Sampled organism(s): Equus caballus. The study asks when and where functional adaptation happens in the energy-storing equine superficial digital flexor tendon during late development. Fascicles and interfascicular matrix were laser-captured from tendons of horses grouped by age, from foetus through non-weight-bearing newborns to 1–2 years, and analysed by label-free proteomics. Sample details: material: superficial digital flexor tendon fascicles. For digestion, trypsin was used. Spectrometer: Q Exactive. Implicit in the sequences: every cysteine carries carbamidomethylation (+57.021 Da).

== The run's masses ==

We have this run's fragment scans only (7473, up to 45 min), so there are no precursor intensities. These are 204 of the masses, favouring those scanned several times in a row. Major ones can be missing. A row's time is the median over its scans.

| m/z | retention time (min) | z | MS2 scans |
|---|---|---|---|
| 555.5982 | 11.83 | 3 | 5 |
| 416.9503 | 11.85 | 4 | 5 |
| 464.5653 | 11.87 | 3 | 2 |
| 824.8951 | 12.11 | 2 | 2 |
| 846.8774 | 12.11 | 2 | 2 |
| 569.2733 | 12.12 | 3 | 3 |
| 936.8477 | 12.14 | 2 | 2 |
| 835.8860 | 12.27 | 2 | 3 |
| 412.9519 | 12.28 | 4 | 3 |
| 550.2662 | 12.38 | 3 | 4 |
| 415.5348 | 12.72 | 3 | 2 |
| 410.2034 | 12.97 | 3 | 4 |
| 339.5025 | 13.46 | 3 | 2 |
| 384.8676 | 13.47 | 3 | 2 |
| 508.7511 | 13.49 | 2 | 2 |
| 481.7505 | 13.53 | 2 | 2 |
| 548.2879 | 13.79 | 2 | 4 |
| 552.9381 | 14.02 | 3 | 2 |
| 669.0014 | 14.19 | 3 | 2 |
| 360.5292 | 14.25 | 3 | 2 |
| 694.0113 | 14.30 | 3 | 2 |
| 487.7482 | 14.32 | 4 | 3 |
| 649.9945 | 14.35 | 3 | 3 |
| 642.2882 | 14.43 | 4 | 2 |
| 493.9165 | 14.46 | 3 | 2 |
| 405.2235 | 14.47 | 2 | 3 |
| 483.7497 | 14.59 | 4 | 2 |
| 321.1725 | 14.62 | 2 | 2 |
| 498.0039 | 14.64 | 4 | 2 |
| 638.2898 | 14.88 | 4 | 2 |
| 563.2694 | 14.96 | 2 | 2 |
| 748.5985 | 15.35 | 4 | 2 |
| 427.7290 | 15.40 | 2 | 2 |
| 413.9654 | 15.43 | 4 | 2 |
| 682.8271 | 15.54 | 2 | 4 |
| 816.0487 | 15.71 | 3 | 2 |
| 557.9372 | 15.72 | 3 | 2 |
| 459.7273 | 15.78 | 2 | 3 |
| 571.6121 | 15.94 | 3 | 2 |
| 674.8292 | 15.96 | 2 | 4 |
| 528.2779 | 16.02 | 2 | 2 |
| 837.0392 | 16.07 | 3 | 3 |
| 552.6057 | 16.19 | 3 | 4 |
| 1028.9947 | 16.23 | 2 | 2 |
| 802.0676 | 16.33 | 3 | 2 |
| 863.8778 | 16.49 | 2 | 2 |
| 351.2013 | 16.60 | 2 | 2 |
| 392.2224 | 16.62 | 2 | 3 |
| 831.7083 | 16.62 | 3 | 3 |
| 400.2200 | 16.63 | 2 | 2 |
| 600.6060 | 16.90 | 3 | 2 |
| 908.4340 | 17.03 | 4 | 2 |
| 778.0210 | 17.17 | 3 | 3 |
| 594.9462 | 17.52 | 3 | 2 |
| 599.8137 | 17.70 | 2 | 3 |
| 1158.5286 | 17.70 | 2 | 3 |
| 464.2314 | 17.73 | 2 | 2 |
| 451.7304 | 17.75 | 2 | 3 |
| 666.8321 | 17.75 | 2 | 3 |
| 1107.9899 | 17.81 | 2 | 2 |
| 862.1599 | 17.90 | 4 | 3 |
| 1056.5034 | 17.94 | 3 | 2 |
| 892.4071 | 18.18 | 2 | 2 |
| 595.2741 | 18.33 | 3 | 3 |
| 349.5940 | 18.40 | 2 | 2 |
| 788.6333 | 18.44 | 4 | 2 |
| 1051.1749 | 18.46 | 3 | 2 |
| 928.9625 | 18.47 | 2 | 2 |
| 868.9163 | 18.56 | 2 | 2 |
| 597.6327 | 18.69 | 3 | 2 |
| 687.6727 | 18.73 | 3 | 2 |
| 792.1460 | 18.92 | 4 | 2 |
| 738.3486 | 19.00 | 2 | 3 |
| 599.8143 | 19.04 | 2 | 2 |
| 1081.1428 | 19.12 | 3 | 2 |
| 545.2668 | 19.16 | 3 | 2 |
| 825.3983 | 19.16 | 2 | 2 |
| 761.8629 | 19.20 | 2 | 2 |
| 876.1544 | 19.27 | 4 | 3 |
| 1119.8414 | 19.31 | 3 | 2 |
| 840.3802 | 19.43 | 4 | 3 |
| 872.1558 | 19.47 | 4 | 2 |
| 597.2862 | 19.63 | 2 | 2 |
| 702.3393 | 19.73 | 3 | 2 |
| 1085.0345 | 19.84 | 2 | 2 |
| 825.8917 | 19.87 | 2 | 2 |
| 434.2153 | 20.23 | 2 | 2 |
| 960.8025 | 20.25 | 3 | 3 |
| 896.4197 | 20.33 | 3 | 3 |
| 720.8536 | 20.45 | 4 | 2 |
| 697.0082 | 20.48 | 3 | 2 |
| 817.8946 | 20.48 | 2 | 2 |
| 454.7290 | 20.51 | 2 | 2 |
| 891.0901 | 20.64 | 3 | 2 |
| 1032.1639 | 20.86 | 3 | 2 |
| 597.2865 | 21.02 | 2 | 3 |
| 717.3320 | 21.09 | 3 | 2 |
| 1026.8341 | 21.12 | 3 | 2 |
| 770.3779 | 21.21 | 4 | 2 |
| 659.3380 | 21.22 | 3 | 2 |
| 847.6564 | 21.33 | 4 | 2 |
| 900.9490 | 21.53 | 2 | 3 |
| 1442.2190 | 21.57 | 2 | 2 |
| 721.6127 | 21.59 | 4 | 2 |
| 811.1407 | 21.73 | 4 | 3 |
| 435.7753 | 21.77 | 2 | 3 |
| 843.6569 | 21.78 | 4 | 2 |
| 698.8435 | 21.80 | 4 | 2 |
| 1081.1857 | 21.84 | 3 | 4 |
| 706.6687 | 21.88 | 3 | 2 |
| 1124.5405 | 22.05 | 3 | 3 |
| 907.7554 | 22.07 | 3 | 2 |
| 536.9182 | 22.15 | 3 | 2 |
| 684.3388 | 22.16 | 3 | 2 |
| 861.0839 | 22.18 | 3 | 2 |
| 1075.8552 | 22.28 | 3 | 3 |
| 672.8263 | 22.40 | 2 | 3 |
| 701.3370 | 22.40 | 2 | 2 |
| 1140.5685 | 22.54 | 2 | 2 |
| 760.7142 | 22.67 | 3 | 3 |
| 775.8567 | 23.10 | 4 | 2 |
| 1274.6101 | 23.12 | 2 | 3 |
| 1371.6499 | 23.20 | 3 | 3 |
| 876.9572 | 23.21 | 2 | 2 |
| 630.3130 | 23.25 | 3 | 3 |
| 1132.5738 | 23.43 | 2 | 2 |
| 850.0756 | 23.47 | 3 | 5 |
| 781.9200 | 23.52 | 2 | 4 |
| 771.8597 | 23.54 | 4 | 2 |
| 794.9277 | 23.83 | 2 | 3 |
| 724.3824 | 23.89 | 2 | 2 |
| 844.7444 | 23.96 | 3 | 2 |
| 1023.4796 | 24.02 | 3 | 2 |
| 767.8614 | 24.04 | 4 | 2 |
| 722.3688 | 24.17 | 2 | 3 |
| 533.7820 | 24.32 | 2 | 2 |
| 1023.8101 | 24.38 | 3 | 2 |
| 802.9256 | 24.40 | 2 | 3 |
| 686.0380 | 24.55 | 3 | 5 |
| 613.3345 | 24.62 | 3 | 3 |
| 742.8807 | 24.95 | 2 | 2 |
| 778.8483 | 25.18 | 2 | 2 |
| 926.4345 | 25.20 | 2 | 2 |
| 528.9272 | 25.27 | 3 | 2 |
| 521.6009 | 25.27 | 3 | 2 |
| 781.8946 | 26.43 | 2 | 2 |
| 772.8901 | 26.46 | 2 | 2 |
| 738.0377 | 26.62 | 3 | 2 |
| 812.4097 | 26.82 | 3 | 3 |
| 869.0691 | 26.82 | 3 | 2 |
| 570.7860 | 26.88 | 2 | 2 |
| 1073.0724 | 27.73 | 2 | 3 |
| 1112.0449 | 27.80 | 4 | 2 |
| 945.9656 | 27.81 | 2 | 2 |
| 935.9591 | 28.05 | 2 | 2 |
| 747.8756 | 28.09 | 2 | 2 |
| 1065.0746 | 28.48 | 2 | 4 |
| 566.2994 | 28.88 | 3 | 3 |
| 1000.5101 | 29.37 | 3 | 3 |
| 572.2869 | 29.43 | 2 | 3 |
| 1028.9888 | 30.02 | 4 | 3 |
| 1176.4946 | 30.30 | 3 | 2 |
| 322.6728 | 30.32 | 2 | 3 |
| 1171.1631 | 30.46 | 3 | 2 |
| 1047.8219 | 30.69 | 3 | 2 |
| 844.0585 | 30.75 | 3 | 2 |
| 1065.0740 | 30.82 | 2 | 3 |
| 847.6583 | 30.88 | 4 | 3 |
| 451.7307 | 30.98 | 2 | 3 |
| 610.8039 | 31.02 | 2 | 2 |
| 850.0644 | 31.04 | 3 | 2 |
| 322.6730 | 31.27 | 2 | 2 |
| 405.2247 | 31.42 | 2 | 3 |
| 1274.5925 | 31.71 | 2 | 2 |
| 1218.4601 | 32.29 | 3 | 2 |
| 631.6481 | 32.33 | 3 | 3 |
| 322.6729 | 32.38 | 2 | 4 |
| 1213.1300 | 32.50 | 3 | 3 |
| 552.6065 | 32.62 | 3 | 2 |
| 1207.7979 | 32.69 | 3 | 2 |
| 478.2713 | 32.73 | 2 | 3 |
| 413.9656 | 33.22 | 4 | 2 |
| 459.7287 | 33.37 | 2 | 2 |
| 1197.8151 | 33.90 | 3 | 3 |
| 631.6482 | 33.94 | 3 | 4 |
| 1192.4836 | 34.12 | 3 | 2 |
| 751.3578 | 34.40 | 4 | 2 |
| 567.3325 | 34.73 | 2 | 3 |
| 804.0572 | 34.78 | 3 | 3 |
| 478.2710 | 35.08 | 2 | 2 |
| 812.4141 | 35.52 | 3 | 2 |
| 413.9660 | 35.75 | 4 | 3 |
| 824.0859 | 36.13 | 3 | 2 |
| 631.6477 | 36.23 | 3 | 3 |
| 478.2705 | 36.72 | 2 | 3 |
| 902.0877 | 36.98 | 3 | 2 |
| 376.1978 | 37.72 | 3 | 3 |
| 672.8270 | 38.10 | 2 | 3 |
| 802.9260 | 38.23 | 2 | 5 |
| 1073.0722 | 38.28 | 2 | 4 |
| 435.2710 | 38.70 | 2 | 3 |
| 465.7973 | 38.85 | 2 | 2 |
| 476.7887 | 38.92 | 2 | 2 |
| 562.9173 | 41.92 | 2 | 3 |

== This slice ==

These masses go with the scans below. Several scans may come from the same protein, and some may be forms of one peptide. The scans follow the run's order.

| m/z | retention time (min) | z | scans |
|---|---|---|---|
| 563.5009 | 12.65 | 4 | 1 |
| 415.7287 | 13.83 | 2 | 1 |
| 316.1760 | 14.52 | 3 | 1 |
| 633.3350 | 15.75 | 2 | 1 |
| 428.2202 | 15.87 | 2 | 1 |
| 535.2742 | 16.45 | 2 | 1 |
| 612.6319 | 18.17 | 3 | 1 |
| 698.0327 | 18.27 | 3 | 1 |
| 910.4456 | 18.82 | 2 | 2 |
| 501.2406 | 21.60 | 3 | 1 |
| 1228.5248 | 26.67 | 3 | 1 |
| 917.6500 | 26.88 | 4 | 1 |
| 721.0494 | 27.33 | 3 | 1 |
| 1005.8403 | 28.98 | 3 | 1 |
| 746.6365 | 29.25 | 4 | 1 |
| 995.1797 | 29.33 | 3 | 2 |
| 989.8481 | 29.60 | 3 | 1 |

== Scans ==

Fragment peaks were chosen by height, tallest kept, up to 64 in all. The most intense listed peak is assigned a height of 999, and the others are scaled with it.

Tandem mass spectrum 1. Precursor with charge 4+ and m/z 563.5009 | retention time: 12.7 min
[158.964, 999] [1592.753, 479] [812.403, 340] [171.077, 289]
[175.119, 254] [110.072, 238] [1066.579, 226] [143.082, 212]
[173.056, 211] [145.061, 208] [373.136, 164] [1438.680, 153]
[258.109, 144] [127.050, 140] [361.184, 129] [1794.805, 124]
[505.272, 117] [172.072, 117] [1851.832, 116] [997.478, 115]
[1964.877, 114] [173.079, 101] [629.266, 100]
Sequences that fit: unknown

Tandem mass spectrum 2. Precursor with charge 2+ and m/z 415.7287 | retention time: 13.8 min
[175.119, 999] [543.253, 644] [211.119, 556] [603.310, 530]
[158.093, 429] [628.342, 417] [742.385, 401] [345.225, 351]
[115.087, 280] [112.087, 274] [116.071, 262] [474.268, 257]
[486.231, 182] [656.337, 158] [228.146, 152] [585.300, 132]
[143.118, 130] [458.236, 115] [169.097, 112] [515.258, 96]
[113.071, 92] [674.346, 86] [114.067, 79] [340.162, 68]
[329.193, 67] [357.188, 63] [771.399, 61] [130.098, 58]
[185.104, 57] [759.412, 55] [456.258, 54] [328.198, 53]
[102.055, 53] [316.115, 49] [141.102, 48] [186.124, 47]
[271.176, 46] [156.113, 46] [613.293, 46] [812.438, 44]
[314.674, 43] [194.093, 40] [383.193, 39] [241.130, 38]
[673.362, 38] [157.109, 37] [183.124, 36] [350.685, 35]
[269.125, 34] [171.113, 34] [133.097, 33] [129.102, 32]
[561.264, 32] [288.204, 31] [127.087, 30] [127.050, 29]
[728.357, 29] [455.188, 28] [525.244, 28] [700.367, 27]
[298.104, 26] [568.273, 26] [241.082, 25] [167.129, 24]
Sequences that fit: {"AREEGIR": "probable"}
Peaks accounted for:
* 102.06 = imm(E)
* 112.09 = imm(R-NH3)
* 143.12 = int GI-CO
* 157.11 = y1-H2O
* 158.09 = y1-NH3
* 171.11 = int GI
* 175.12 = y1
* 211.12 = b2-NH3
* 228.15 = b2
* 271.18 = y2-NH3
* 288.20 = y2
* 298.10 = int EEG-H2O
* 316.12 = int EEG
* 328.20 = y3-NH3
* 329.19 = a3
* 340.16 = b3-NH3
* 345.23 = y3
* 357.19 = b3
* 456.26 = y4-H2O
* 458.24 = a4
* 474.27 = y4
* 486.23 = b4
* 515.26 = a5
* 525.24 = b5-H2O
* 543.25 = b5
* 585.30 = y5-H2O
* 603.31 = y5
* 628.34 = a6
* 656.34 = b6
* 742.39 = y6-NH3
* 759.41 = y6

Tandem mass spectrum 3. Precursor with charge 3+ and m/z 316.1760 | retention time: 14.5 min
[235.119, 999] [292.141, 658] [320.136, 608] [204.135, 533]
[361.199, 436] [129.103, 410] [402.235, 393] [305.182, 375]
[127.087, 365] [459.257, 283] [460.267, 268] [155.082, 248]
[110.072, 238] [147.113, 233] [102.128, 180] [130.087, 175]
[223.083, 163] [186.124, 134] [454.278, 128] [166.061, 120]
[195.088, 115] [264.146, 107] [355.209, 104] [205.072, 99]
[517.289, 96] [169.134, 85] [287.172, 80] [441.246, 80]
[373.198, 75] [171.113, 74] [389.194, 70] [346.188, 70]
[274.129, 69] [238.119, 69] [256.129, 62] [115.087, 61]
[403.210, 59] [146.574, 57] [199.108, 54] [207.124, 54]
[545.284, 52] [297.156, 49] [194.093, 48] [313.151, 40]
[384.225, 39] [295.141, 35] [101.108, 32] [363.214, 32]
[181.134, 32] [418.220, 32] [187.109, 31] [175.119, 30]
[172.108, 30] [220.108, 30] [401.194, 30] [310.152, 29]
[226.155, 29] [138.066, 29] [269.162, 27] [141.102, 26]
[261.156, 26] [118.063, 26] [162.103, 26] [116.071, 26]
Sequences that fit: {"PHGPVGPTGK": "confident"}
Protein: Collagen type I alpha 2 chain (COL1A2, F6RTI8)
Peaks accounted for:
* 101.11 = imm(K)
* 110.07 = imm(H)
* 118.06 = b2 2+
* 127.09 = int GP-CO
* 129.10 = y1-H2O
* 130.09 = y1-NH3
* 146.57 = b3 2+
* 147.11 = y1
* 155.08 = int GP
* 171.11 = int PT-CO
* 186.12 = y2-H2O
* 187.11 = y2-NH3
* 195.09 = int HG
* 199.11 = int PT
* 204.14 = y2
* 207.12 = a2
* 235.12 = b2
* 238.12 = int GPT-H2O
* 256.13 = int GPT
* 264.15 = a3
* 274.13 = b3-H2O
* 287.17 = y3-H2O
* 292.14 = b3
* 305.18 = y3
* 313.15 = int GPTG
* 361.20 = a4
* 384.23 = y4-H2O
* 389.19 = b4
* 402.24 = y4
* 441.25 = y5-H2O
* 459.26 = y5
* 517.29 = a6
* 545.28 = b6

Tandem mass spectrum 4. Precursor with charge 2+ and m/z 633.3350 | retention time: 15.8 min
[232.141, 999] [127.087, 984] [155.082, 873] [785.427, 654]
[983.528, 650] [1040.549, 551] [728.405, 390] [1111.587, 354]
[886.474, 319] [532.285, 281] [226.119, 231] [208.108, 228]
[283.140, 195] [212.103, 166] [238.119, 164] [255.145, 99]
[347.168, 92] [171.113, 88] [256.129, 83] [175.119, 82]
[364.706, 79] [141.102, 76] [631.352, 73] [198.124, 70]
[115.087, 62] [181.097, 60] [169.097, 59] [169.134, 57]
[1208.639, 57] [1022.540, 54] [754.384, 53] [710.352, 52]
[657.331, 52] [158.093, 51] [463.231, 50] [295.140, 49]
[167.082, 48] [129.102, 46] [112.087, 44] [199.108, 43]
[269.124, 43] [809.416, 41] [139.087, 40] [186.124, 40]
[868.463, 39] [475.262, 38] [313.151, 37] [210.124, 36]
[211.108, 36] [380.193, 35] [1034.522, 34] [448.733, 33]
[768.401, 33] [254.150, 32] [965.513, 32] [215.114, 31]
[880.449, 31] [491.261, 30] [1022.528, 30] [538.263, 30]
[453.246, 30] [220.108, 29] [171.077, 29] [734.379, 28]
Sequences that fit: {"GPAGPTGPVGKDGR": "confident"}
Protein: Collagen type I alpha 2 chain (COL1A2, F6RTI8)
Peaks accounted for:
* 112.09 = imm(R-NH3)
* 127.09 = a2
* 141.10 = int PA-CO
* 155.08 = b2
* 158.09 = y1-NH3
* 169.10 = int PA
* 171.11 = int PT-CO
* 175.12 = y1
* 181.10 = int PT-H2O
* 186.12 = int GK
* 198.12 = a3
* 199.11 = int PT
* 208.11 = b3-H2O
* 215.11 = y2-NH3
* 226.12 = b3
* 232.14 = y2
* 238.12 = int GPT-H2O
* 254.15 = int GPV
* 255.15 = a4
* 256.13 = int GPT
* 283.14 = b4
* 313.15 = int GPTG
* 347.17 = y3
* 364.71 = y7 2+
* 380.19 = b5
* 463.23 = b6-H2O
* 475.26 = y4
* 532.29 = y5
* 538.26 = b7
* 631.35 = y6
* 728.41 = y7
* 734.38 = b9
* 768.40 = y8-NH3
* 785.43 = y8
* 868.46 = y9-H2O
* 886.47 = y9
* 965.51 = y10-H2O
* 983.53 = y10
* 1022.54 = y11-H2O
* 1034.52 = b12
* 1040.55 = y11
* 1111.59 = y12
* 1208.64 = y13

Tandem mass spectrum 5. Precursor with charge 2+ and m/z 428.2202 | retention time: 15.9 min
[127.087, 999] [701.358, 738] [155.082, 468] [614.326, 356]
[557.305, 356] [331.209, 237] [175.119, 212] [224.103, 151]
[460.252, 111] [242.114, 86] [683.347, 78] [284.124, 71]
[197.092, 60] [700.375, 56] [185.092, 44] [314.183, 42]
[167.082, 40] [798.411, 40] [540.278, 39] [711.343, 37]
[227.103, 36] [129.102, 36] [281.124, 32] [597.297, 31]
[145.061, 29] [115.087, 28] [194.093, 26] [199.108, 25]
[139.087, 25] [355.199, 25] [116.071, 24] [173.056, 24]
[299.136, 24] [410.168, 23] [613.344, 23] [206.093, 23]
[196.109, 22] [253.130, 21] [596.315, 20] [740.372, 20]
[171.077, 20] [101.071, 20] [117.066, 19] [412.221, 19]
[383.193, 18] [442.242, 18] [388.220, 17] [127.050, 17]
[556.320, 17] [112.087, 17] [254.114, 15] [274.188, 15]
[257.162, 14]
Sequences that fit: {"GPSGPQ(deam)GVR": "confident"}
Protein: Collagen type I alpha 2 chain (COL1A2, F6RTI8)
Peaks accounted for:
* 112.09 = imm(R-NH3)
* 117.07 = int SG-CO
* 127.05 = int SG-H2O
* 127.09 = a2
* 145.06 = int SG
* 155.08 = b2
* 167.08 = int PS-H2O
* 175.12 = y1
* 185.09 = int PS
* 199.11 = int PQ(deam)-CO
* 224.10 = b3-H2O
* 227.10 = int PQ(deam)
* 242.11 = b3
* 257.16 = y2-NH3
* 274.19 = y2
* 281.12 = b4-H2O
* 284.12 = int GPQ(deam)
* 299.14 = b4
* 314.18 = y3-NH3
* 331.21 = y3
* 383.19 = int PQ(deam)GV
* 442.24 = y4-H2O
* 460.25 = y4
* 540.28 = y5-NH3
* 557.31 = y5
* 597.30 = y6-NH3
* 614.33 = y6
* 683.35 = y7-H2O
* 701.36 = y7
* 798.41 = y8

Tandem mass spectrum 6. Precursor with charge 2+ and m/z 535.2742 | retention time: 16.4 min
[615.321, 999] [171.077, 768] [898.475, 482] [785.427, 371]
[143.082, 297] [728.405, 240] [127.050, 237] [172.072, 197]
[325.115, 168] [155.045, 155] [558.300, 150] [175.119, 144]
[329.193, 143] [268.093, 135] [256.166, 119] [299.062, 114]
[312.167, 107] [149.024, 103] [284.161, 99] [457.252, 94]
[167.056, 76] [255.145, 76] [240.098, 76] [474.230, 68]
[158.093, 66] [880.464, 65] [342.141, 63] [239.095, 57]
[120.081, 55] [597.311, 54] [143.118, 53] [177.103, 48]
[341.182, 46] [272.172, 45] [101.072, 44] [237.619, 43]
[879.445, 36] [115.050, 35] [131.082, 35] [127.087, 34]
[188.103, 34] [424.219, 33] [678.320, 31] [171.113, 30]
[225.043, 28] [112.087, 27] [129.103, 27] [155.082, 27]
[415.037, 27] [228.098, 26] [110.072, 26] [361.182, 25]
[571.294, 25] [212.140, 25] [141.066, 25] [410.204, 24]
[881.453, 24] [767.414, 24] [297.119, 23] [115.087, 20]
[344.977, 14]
Sequences that fit: {"GNP(ox)GIGTQGPR": "probable"}
Protein: Collagen alpha-1(XIV) chain (COL14A1, A0A9L0RD15)
Peaks accounted for:
* 101.07 = imm(Q)
* 112.09 = imm(R-NH3)
* 127.09 = int GP-CO
* 143.08 = int P(ox)G-CO
* 143.12 = int GI-CO
* 155.05 = b2-NH3
* 155.08 = int GP
* 158.09 = y1-NH3
* 171.08 = int P(ox)G
* 171.11 = int GI
* 172.07 = b2
* 175.12 = y1
* 228.10 = int NP(ox)
* 255.15 = y2-NH3
* 268.09 = b3-NH3
* 272.17 = y2
* 284.16 = int P(ox)GI
* 312.17 = y3-NH3
* 325.12 = b4-NH3
* 329.19 = y3
* 341.18 = int P(ox)GIG
* 342.14 = b4
* 457.25 = y4
* 558.30 = y5
* 597.31 = y6-H2O
* 615.32 = y6
* 728.41 = y7
* 767.41 = y8-H2O
* 785.43 = y8
* 880.46 = y9-H2O
* 881.45 = y9-NH3
* 898.48 = y9

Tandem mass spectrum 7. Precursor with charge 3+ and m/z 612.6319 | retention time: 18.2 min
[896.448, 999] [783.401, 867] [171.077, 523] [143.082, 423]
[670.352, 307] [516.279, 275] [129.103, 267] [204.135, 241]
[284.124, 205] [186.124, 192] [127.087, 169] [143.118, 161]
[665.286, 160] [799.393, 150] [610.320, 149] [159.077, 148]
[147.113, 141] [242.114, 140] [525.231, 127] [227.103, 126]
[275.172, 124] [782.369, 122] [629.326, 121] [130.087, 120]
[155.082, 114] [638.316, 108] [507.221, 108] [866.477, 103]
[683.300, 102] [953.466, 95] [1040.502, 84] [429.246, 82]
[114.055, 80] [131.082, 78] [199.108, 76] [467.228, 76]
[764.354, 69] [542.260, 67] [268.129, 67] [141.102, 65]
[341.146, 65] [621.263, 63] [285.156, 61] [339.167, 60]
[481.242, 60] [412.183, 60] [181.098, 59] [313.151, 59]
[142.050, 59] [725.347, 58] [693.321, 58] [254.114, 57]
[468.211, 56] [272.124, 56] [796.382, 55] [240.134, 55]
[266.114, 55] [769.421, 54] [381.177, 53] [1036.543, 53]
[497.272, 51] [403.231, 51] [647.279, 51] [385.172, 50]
Sequences that fit: {"TGP(ox)P(ox)GPSGISGPP(ox)GP(ox)P(ox)GAAGK": "unlikely", "TGP(ox)P(ox)GPSGISGP(ox)P(ox)GPP(ox)GAAGK": "unlikely"}
Protein: Collagen type I alpha 2 chain (COL1A2, F6RTI8), if the peptide is right
Peaks accounted for, assuming the first:
* 129.10 = y1-H2O
* 130.09 = y1-NH3
* 131.08 = a2
* 147.11 = y1
* 159.08 = b2
* 186.12 = y2-H2O
* 204.14 = y2
* 242.11 = int GPS
* 254.11 = b3-H2O
* 268.13 = int P(ox)GP
* 272.12 = b3
* 275.17 = y3
* 284.12 = int GP(ox)P(ox)
* 313.15 = int P(ox)GAA
* 341.15 = int GP(ox)P(ox)G
* 381.18 = int P(ox)P(ox)GP
* 385.17 = b4
* 403.23 = y5
* 412.18 = int P(ox)GPSG
* 468.21 = int P(ox)P(ox)GPS
* 516.28 = y6
* 525.23 = int P(ox)P(ox)GPSG
* 629.33 = y7
* 665.29 = b8-H2O
* 683.30 = b8
* 782.37 = y9-NH3
* 796.38 = b9
* 799.39 = y9
* 896.45 = y10
* 953.47 = y11
* 1040.50 = y12

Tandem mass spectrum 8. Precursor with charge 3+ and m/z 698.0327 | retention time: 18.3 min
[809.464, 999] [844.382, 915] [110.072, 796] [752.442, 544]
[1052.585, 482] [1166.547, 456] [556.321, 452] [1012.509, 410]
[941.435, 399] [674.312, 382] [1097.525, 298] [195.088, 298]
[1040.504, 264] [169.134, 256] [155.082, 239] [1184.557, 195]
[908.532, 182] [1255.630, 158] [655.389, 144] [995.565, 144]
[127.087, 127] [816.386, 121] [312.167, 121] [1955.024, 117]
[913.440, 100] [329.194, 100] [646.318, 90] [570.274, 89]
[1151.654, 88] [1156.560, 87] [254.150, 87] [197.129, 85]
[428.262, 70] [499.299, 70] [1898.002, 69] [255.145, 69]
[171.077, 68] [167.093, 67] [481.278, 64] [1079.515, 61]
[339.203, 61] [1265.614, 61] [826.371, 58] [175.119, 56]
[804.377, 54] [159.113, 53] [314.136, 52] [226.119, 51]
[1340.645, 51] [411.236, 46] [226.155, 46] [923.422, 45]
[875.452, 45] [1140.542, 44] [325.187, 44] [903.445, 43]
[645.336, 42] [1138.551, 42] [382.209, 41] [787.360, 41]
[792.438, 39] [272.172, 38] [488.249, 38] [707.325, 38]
Sequences that fit: {"HGHRGEP(ox)GPVGSVGPVGAVGPR": "probable"}
Protein: Collagen type I alpha 2 chain (COL1A2, F6RTI8)
Peaks accounted for:
* 110.07 = imm(H)
* 127.09 = int GP-CO
* 155.08 = int GP
* 167.09 = a2
* 169.13 = int PV-CO
* 171.08 = int P(ox)G
* 175.12 = y1
* 195.09 = b2
* 197.13 = int PV
* 254.15 = int GPV
* 255.15 = y2-NH3
* 272.17 = y2
* 312.17 = y3-NH3
* 314.14 = b3-H2O
* 325.19 = int PVGA
* 329.19 = y3
* 411.24 = y4-NH3
* 428.26 = y4
* 481.28 = int PVGAVG
* 488.25 = b4
* 499.30 = y5
* 556.32 = y6
* 646.32 = a6
* 655.39 = y7
* 674.31 = b6
* 752.44 = y8
* 787.36 = b7
* 792.44 = y9-NH3
* 809.46 = y9
* 816.39 = a8
* 826.37 = b8-H2O
* 844.38 = b8
* 908.53 = y10
* 913.44 = a9
* 923.42 = b9-H2O
* 941.44 = b9
* 995.57 = y11
* 1012.51 = a10
* 1040.50 = b10
* 1052.59 = y12
* 1079.52 = b11-H2O
* 1097.53 = b11
* 1151.65 = y13
* 1156.56 = a12
* 1166.55 = b12-H2O
* 1184.56 = b12
* 1265.61 = b13-H2O
* 1340.65 = b14
* 1898.00 = y20
* 1955.02 = y21

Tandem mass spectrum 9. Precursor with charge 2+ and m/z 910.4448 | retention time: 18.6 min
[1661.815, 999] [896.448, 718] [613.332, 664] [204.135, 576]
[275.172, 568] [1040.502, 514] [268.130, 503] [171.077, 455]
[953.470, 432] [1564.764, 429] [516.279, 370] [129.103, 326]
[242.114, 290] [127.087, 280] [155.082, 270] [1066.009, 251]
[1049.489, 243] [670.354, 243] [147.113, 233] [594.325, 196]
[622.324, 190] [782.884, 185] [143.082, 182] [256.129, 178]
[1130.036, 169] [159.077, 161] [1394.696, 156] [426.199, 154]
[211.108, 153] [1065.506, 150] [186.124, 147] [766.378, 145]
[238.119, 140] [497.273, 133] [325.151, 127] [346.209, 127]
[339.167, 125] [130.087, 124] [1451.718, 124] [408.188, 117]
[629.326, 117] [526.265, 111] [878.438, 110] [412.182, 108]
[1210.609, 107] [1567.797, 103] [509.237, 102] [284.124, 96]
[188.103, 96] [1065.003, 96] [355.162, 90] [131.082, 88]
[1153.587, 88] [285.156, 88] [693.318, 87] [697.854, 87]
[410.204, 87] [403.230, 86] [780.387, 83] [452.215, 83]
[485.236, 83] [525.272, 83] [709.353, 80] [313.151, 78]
Sequences that fit: {"TGPP(ox)GPSGISGP(ox)P(ox)GPP(ox)GAAGK": "likely"}
Protein: Collagen type I alpha 2 chain (COL1A2, F6RTI8), if the peptide is right
Peaks accounted for:
* 127.09 = int GP-CO
* 129.10 = y1-H2O
* 130.09 = y1-NH3
* 131.08 = a2
* 143.08 = int AA
* 147.11 = y1
* 155.08 = int GP
* 159.08 = b2
* 171.08 = int P(ox)G
* 186.12 = y2-H2O
* 204.14 = y2
* 211.11 = int PP(ox)
* 238.12 = b3-H2O
* 242.11 = int GPS
* 256.13 = b3
* 268.13 = int GPP(ox)
* 275.17 = y3
* 284.12 = int GP(ox)P(ox)
* 313.15 = int P(ox)GAA
* 325.15 = int GPP(ox)G
* 339.17 = int PP(ox)GA
* 346.21 = y4
* 355.16 = int P(ox)GPS
* 403.23 = y5
* 408.19 = b5-H2O
* 410.20 = int PP(ox)GAA
* 412.18 = int P(ox)GPSG
* 426.20 = b5
* 452.22 = int PP(ox)GPS
* 509.24 = int PP(ox)GPSG
* 516.28 = y6
* 613.33 = y7
* 670.35 = y8
* 697.85 = y16 2+
* 766.38 = y9-NH3
* 780.39 = b9
* 782.88 = y18 2+
* 896.45 = y10
* 953.47 = y11
* 1040.50 = y12
* 1153.59 = y13
* 1210.61 = y14
* 1394.70 = y16
* 1451.72 = y17
* 1564.76 = y18
* 1661.82 = y19

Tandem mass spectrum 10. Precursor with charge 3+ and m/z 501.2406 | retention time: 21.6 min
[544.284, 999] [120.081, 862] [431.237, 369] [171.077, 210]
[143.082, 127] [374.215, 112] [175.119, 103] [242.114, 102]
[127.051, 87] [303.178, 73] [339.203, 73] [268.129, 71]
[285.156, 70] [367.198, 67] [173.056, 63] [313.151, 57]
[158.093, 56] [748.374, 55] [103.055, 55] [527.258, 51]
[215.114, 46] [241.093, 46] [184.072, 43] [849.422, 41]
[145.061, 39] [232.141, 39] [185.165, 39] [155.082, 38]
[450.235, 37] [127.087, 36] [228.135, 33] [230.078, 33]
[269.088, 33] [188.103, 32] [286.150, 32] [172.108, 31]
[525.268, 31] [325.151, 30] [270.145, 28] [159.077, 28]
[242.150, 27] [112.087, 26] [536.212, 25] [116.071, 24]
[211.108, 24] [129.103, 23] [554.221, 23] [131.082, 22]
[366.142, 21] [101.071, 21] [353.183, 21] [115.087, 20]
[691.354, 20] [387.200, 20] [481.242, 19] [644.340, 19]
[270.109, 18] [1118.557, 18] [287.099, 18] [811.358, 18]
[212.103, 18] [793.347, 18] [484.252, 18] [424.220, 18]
Sequences that fit: {"GDGGPP(ox)GVTGFP(ox)GAAGR": "likely"}
Protein: Collagen type I alpha 2 chain (COL1A2, F6RTI8), if the peptide is right
Peaks accounted for:
* 112.09 = imm(R-NH3)
* 115.09 = int AA-CO
* 120.08 = imm(F)
* 127.09 = int GP-CO
* 131.08 = int TG-CO
* 143.08 = int AA
* 145.06 = a2
* 155.08 = int GP
* 158.09 = y1-NH3
* 159.08 = int TG
* 171.08 = int P(ox)G
* 173.06 = b2
* 175.12 = y1
* 211.11 = int PP(ox)
* 212.10 = int GGP
* 215.11 = y2-NH3
* 230.08 = b3
* 232.14 = y2
* 242.11 = int P(ox)GA
* 268.13 = int GPP(ox)
* 269.09 = b4-H2O
* 270.15 = int P(ox)GV
* 286.15 = y3-NH3
* 287.10 = b4
* 303.18 = y3
* 313.15 = int P(ox)GAA
* 325.15 = int GGPP(ox)
* 366.14 = b5-H2O
* 367.20 = int PP(ox)GV
* 374.22 = y4
* 431.24 = y5
* 525.27 = int PP(ox)GVTG
* 527.26 = y6-NH3
* 536.21 = b7-H2O
* 544.28 = y6
* 554.22 = b7
* 691.35 = y7
* 748.37 = y8
* 793.35 = b10-H2O
* 811.36 = b10
* 849.42 = y9
* 1118.56 = y12

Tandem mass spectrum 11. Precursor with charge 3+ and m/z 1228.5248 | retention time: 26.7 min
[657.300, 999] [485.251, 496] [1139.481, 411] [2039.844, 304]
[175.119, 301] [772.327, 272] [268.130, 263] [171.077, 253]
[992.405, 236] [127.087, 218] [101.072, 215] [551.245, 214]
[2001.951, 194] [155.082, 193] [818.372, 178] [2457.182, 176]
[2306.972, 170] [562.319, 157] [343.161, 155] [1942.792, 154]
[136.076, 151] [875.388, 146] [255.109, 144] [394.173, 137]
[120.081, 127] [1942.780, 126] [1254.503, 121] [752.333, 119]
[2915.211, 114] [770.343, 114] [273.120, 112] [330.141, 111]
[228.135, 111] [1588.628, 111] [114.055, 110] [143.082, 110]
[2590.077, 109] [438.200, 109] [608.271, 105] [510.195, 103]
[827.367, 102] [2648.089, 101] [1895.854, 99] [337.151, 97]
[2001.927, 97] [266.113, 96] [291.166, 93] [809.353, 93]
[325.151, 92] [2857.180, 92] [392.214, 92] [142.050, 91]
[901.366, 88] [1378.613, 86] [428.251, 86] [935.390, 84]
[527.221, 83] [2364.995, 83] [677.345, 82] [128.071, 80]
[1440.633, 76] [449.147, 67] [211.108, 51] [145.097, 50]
Sequences that fit: no confident match

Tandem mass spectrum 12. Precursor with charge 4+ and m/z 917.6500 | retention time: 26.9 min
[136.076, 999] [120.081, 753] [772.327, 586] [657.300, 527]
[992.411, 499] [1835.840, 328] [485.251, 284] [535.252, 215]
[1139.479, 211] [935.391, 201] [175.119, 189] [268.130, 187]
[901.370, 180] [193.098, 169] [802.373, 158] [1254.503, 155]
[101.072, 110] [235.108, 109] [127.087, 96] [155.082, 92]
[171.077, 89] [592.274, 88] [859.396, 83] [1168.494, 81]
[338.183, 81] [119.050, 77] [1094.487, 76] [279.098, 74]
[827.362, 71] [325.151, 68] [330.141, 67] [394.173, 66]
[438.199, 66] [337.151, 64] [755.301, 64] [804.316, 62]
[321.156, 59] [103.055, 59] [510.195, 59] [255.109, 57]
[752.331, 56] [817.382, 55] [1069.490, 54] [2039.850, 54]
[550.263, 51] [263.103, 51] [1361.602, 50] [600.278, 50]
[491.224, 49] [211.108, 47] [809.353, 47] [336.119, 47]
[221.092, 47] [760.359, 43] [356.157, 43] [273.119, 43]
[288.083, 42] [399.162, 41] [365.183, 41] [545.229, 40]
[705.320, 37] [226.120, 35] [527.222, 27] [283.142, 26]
Sequences that fit: {"GSQGSQGPAGPP(ox)GP(ox)PGP(ox)PGP(ox)PGPSGGGYDFGYDGDFYR": "unlikely", "GSQGSQGPAGP(ox)PGP(ox)PGPP(ox)GP(ox)PGPSGGGYDFGYDGDFYR": "unlikely", "GSQGSQGPAGP(ox)PGP(ox)PGP(ox)PGPP(ox)GPSGGGYDFGYDGDFYR": "unlikely", "GSQGSQGPAGP(ox)PGPP(ox)GP(ox)PGP(ox)PGPSGGGYDFGYDGDFYR": "unlikely"}
Protein: Collagen type I alpha 2 chain (COL1A2, F6RTI8), if the peptide is right
Peaks accounted for, assuming the first:
* 101.07 = imm(Q)
* 120.08 = imm(F)
* 127.09 = int GP-CO
* 136.08 = imm(Y)
* 155.08 = int GP
* 171.08 = int P(ox)G
* 175.12 = y1
* 193.10 = int GY-CO
* 211.11 = int PP(ox)
* 221.09 = int GY
* 226.12 = int GPA
* 235.11 = int DF-CO
* 255.11 = b3-H2O
* 263.10 = int DF
* 268.13 = int GPP(ox)
* 273.12 = b3
* 279.10 = int YD
* 283.14 = int QGP
* 288.08 = int DGD
* 321.16 = y2-NH3
* 325.15 = int GPP(ox)G
* 330.14 = b4
* 336.12 = int GYD
* 338.18 = y2
* 356.16 = int PSGGG
* 365.18 = int PGP(ox)P
* 399.16 = b5-H2O
* 438.20 = int P(ox)GP(ox)PG
* 485.25 = y3
* 527.22 = b6-H2O
* 535.25 = int PP(ox)GP(ox)PG
* 545.23 = b6
* 600.28 = y4
* 657.30 = y5
* 752.33 = b9-H2O
* 755.30 = y6-NH3
* 772.33 = y6
* 809.35 = b10-H2O
* 827.36 = b10
* 935.39 = y7
* 992.41 = y8
* 1094.49 = b13
* 1139.48 = y9
* 1254.50 = y10
* 1361.60 = b16
* 2039.85 = y19

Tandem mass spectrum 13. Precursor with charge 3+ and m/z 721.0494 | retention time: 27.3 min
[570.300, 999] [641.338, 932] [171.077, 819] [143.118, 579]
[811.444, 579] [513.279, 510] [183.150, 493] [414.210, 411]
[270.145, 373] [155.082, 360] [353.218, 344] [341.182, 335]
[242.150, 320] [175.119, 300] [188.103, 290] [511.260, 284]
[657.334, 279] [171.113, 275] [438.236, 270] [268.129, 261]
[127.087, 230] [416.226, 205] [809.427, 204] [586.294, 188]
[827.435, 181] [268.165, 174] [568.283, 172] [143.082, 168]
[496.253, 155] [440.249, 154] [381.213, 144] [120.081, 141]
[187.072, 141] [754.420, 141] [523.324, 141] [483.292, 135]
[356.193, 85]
Sequences that fit: {"GLP(ox)GVAGSLGEP(ox)GP(ox)LGIAGPP(ox)GAR": "unlikely"}
Protein: Collagen type I alpha 2 chain (COL1A2, F6RTI8), if the peptide is right
Peaks accounted for:
* 127.09 = int GP-CO
* 143.08 = int P(ox)G-CO
* 143.12 = a2
* 155.08 = int GP
* 171.08 = int P(ox)G
* 171.11 = b2
* 175.12 = y1
* 187.07 = int GE
* 242.15 = int GIA
* 268.13 = int GPP(ox)
* 270.15 = int P(ox)GV
* 341.18 = b4
* 416.23 = y4
* 440.25 = b5
* 496.25 = y5-NH3
* 513.28 = y5
* 570.30 = y6
* 641.34 = y7
* 754.42 = y8
* 811.44 = y9

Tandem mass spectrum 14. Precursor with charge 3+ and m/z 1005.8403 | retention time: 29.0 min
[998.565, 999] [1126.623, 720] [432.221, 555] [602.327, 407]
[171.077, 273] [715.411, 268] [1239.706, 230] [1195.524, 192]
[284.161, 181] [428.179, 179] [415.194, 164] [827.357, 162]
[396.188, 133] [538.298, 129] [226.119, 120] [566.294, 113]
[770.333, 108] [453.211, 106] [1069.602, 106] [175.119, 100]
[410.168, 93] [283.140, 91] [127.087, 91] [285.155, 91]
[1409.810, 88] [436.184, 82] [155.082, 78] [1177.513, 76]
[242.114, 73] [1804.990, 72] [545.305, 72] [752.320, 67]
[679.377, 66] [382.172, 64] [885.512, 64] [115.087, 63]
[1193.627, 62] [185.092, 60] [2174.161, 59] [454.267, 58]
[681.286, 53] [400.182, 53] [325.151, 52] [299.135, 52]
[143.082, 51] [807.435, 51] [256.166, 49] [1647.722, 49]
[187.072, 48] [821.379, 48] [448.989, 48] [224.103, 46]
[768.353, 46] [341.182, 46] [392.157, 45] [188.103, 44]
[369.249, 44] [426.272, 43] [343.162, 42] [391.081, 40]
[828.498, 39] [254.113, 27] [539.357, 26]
Sequences that fit: {"GPSGEP(ox)GTAGPP(ox)GTP(ox)GP(ox)QGLLGAP(ox)GILGLP(ox)GSR": "likely"}
Protein: Collagen type I alpha 2 chain (COL1A2, F6RTI8), if the peptide is right
Peaks accounted for:
* 127.09 = a2
* 143.08 = int P(ox)G-CO
* 155.08 = b2
* 171.08 = int P(ox)G
* 175.12 = y1
* 185.09 = int PS
* 187.07 = int GE
* 224.10 = b3-H2O
* 226.12 = int AGP
* 242.11 = b3
* 284.16 = int P(ox)GI
* 299.14 = b4
* 325.15 = int GPP(ox)G
* 341.18 = int GLP(ox)G
* 343.16 = int P(ox)GTA
* 400.18 = a5
* 410.17 = b5-H2O
* 415.19 = y4-NH3
* 428.18 = b5
* 432.22 = y4
* 454.27 = int P(ox)GILG
* 545.31 = y5
* 602.33 = y6
* 681.29 = b8-H2O
* 715.41 = y7
* 752.32 = b9-H2O
* 770.33 = b9
* 827.36 = b10
* 828.50 = y8
* 885.51 = y9
* 998.57 = y10
* 1069.60 = y11
* 1126.62 = y12
* 1177.51 = b14-H2O
* 1195.52 = b14
* 1239.71 = y13
* 1409.81 = y15

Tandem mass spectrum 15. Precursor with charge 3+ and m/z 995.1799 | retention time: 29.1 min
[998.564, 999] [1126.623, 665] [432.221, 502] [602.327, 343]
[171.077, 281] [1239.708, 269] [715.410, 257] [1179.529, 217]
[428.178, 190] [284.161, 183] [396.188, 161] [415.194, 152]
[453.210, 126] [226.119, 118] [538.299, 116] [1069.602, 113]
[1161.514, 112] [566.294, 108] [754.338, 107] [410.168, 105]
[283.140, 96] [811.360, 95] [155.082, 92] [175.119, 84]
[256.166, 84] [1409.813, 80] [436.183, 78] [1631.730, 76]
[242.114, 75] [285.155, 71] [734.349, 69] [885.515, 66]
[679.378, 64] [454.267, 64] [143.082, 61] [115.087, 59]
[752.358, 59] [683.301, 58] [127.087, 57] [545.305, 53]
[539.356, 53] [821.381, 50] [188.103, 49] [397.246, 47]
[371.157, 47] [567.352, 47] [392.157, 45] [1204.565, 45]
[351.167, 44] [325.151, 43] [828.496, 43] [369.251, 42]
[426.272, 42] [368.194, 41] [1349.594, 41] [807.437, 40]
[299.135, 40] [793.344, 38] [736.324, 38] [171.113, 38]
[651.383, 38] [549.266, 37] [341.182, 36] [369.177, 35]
Sequences that fit: {"GPSGEPGTAGPP(ox)GTP(ox)GPQGLLGAP(ox)GILGLP(ox)GSR": "likely"}
Protein: Collagen type I alpha 2 chain (COL1A2, F6RTI8), if the peptide is right
Peaks accounted for:
* 127.09 = a2
* 143.08 = int P(ox)G-CO
* 155.08 = b2
* 171.08 = int P(ox)G
* 171.11 = int GL
* 175.12 = y1
* 226.12 = int PQ
* 242.11 = b3
* 283.14 = int GPQ
* 284.16 = int P(ox)GI
* 299.14 = b4
* 325.15 = int GPP(ox)G
* 341.18 = int GLP(ox)G
* 369.18 = int PP(ox)GT
* 371.16 = int PSGE
* 396.19 = int P(ox)GPQ
* 397.25 = int P(ox)GIL
* 410.17 = b5-H2O
* 415.19 = y4-NH3
* 428.18 = b5
* 432.22 = y4
* 453.21 = int P(ox)GPQG
* 454.27 = int P(ox)GILG
* 545.31 = y5
* 566.29 = int P(ox)GPQGL
* 567.35 = int P(ox)GILGL
* 602.33 = y6
* 683.30 = b8
* 715.41 = y7
* 736.32 = b9-H2O
* 754.34 = b9
* 793.34 = b10-H2O
* 811.36 = b10
* 828.50 = y8
* 885.52 = y9
* 998.56 = y10
* 1069.60 = y11
* 1126.62 = y12
* 1161.51 = b14-H2O
* 1179.53 = b14
* 1239.71 = y13
* 1349.59 = b16
* 1409.81 = y15
* 1631.73 = b19

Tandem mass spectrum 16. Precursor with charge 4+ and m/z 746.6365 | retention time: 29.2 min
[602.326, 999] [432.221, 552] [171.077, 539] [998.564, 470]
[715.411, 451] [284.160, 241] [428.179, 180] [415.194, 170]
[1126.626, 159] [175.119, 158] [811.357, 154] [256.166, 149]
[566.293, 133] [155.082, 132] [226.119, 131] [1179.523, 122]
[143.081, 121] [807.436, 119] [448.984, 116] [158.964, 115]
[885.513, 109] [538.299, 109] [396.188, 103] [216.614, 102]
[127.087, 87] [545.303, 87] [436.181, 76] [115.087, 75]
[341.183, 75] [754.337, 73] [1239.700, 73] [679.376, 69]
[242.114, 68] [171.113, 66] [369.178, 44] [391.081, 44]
Sequences that fit: {"GPSGEPGTAGPP(ox)GTP(ox)GPQGLLGAP(ox)GILGLP(ox)GSR": "unlikely"}
Protein: Collagen type I alpha 2 chain (COL1A2, F6RTI8), if the peptide is right
Peaks accounted for:
* 127.09 = a2
* 143.08 = int P(ox)G-CO
* 155.08 = b2
* 171.08 = int P(ox)G
* 171.11 = int GL
* 175.12 = y1
* 216.61 = y4 2+
* 226.12 = int PQ
* 242.11 = b3
* 284.16 = int P(ox)GI
* 341.18 = int GLP(ox)G
* 369.18 = int PP(ox)GT
* 396.19 = int P(ox)GPQ
* 415.19 = y4-NH3
* 428.18 = b5
* 432.22 = y4
* 545.30 = y5
* 566.29 = int P(ox)GPQGL
* 602.33 = y6
* 715.41 = y7
* 754.34 = b9
* 811.36 = b10
* 885.51 = y9
* 998.56 = y10
* 1126.63 = y12
* 1179.52 = b14
* 1239.70 = y13

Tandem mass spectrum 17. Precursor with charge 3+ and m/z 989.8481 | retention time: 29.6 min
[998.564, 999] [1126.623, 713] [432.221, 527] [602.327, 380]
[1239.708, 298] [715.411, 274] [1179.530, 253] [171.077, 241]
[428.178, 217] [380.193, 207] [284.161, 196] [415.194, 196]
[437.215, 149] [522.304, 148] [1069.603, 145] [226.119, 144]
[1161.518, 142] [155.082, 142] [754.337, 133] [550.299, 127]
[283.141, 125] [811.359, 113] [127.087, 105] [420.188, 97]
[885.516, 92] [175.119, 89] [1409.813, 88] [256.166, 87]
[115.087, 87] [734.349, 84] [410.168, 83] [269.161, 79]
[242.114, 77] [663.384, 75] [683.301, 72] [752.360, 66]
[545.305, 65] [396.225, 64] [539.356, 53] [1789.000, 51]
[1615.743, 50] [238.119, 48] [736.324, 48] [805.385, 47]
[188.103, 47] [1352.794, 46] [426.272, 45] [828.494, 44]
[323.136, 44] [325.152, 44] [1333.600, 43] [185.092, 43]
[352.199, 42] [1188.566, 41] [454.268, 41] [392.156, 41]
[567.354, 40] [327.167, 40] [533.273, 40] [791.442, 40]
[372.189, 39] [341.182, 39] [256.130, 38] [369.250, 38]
Sequences that fit: {"GPSGEPGTAGPP(ox)GTPGPQGLLGAP(ox)GILGLP(ox)GSR": "likely"}
Protein: Collagen type I alpha 2 chain (COL1A2, F6RTI8), if the peptide is right
Peaks accounted for:
* 127.09 = a2
* 155.08 = b2
* 171.08 = int P(ox)G
* 175.12 = y1
* 185.09 = int PS
* 226.12 = int PQ
* 238.12 = int PGT-H2O
* 242.11 = b3
* 256.13 = int PGT
* 283.14 = int GPQ
* 284.16 = int P(ox)GI
* 325.15 = int GPP(ox)G
* 327.17 = int PGTA
* 341.18 = int GLP(ox)G
* 380.19 = int PGPQ
* 396.23 = int PQGL
* 410.17 = b5-H2O
* 415.19 = y4-NH3
* 428.18 = b5
* 432.22 = y4
* 437.22 = int PGPQG
* 454.27 = int P(ox)GILG
* 545.31 = y5
* 550.30 = int PGPQGL
* 567.35 = int P(ox)GILGL
* 602.33 = y6
* 683.30 = b8
* 715.41 = y7
* 736.32 = b9-H2O
* 754.34 = b9
* 811.36 = b10
* 828.49 = y8
* 885.52 = y9
* 998.56 = y10
* 1069.60 = y11
* 1126.62 = y12
* 1161.52 = b14-H2O
* 1179.53 = b14
* 1239.71 = y13
* 1333.60 = b16
* 1352.79 = y14
* 1409.81 = y15
* 1615.74 = b19
* 1789.00 = y19

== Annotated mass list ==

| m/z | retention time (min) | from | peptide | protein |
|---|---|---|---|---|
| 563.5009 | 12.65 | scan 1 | unassigned | - |
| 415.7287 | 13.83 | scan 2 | AREEGIR | - |
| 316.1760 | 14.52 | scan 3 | PHGPVGPTGK | COL1A2 |
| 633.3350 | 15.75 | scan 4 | GPAGPTGPVGKDGR | COL1A2 |
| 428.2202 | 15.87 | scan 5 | GPSGPQ(deam)GVR | COL1A2 |
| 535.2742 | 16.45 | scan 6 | GNP(ox)GIGTQGPR | COL14A1 |
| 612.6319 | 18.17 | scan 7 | TGP(ox)P(ox)GPSGISGPP(ox)GP(ox)P(ox)GAAGK (only a guess) | COL1A2, if the peptide is right |
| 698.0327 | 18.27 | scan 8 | HGHRGEP(ox)GPVGSVGPVGAVGPR | COL1A2 |
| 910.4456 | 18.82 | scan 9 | TGPP(ox)GPSGISGP(ox)P(ox)GPP(ox)GAAGK (uncertain) | COL1A2, if the peptide is right |
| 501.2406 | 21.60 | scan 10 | GDGGPP(ox)GVTGFP(ox)GAAGR (uncertain) | COL1A2, if the peptide is right |
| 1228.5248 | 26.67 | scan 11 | unassigned | - |
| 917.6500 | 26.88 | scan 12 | GSQGSQGPAGPP(ox)GP(ox)PGP(ox)PGP(ox)PGPSGGGYDFGYDGDFYR (only a guess) | COL1A2, if the peptide is right |
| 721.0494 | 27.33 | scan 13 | GLP(ox)GVAGSLGEP(ox)GP(ox)LGIAGPP(ox)GAR (only a guess) | COL1A2, if the peptide is right |
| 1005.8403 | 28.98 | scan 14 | GPSGEP(ox)GTAGPP(ox)GTP(ox)GP(ox)QGLLGAP(ox)GILGLP(ox)GSR (uncertain) | COL1A2, if the peptide is right |
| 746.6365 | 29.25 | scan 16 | GPSGEPGTAGPP(ox)GTP(ox)GPQGLLGAP(ox)GILGLP(ox)GSR (only a guess) | COL1A2, if the peptide is right |
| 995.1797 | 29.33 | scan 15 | GPSGEPGTAGPP(ox)GTP(ox)GPQGLLGAP(ox)GILGLP(ox)GSR (uncertain) | COL1A2, if the peptide is right |
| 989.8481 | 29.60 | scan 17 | GPSGEPGTAGPP(ox)GTPGPQGLLGAP(ox)GILGLP(ox)GSR (uncertain) | COL1A2, if the peptide is right |

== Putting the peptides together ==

- Scans 3, 4, 5 and 8: 4 peptides of Collagen type I alpha 2 chain (COL1A2, F6RTI8). These scans cover residues 963-1003 and 1052-1065 of its 1364 residues. Scans 7, 9, 10, 12, 13, 14, 15, 16 and 17 may belong here too.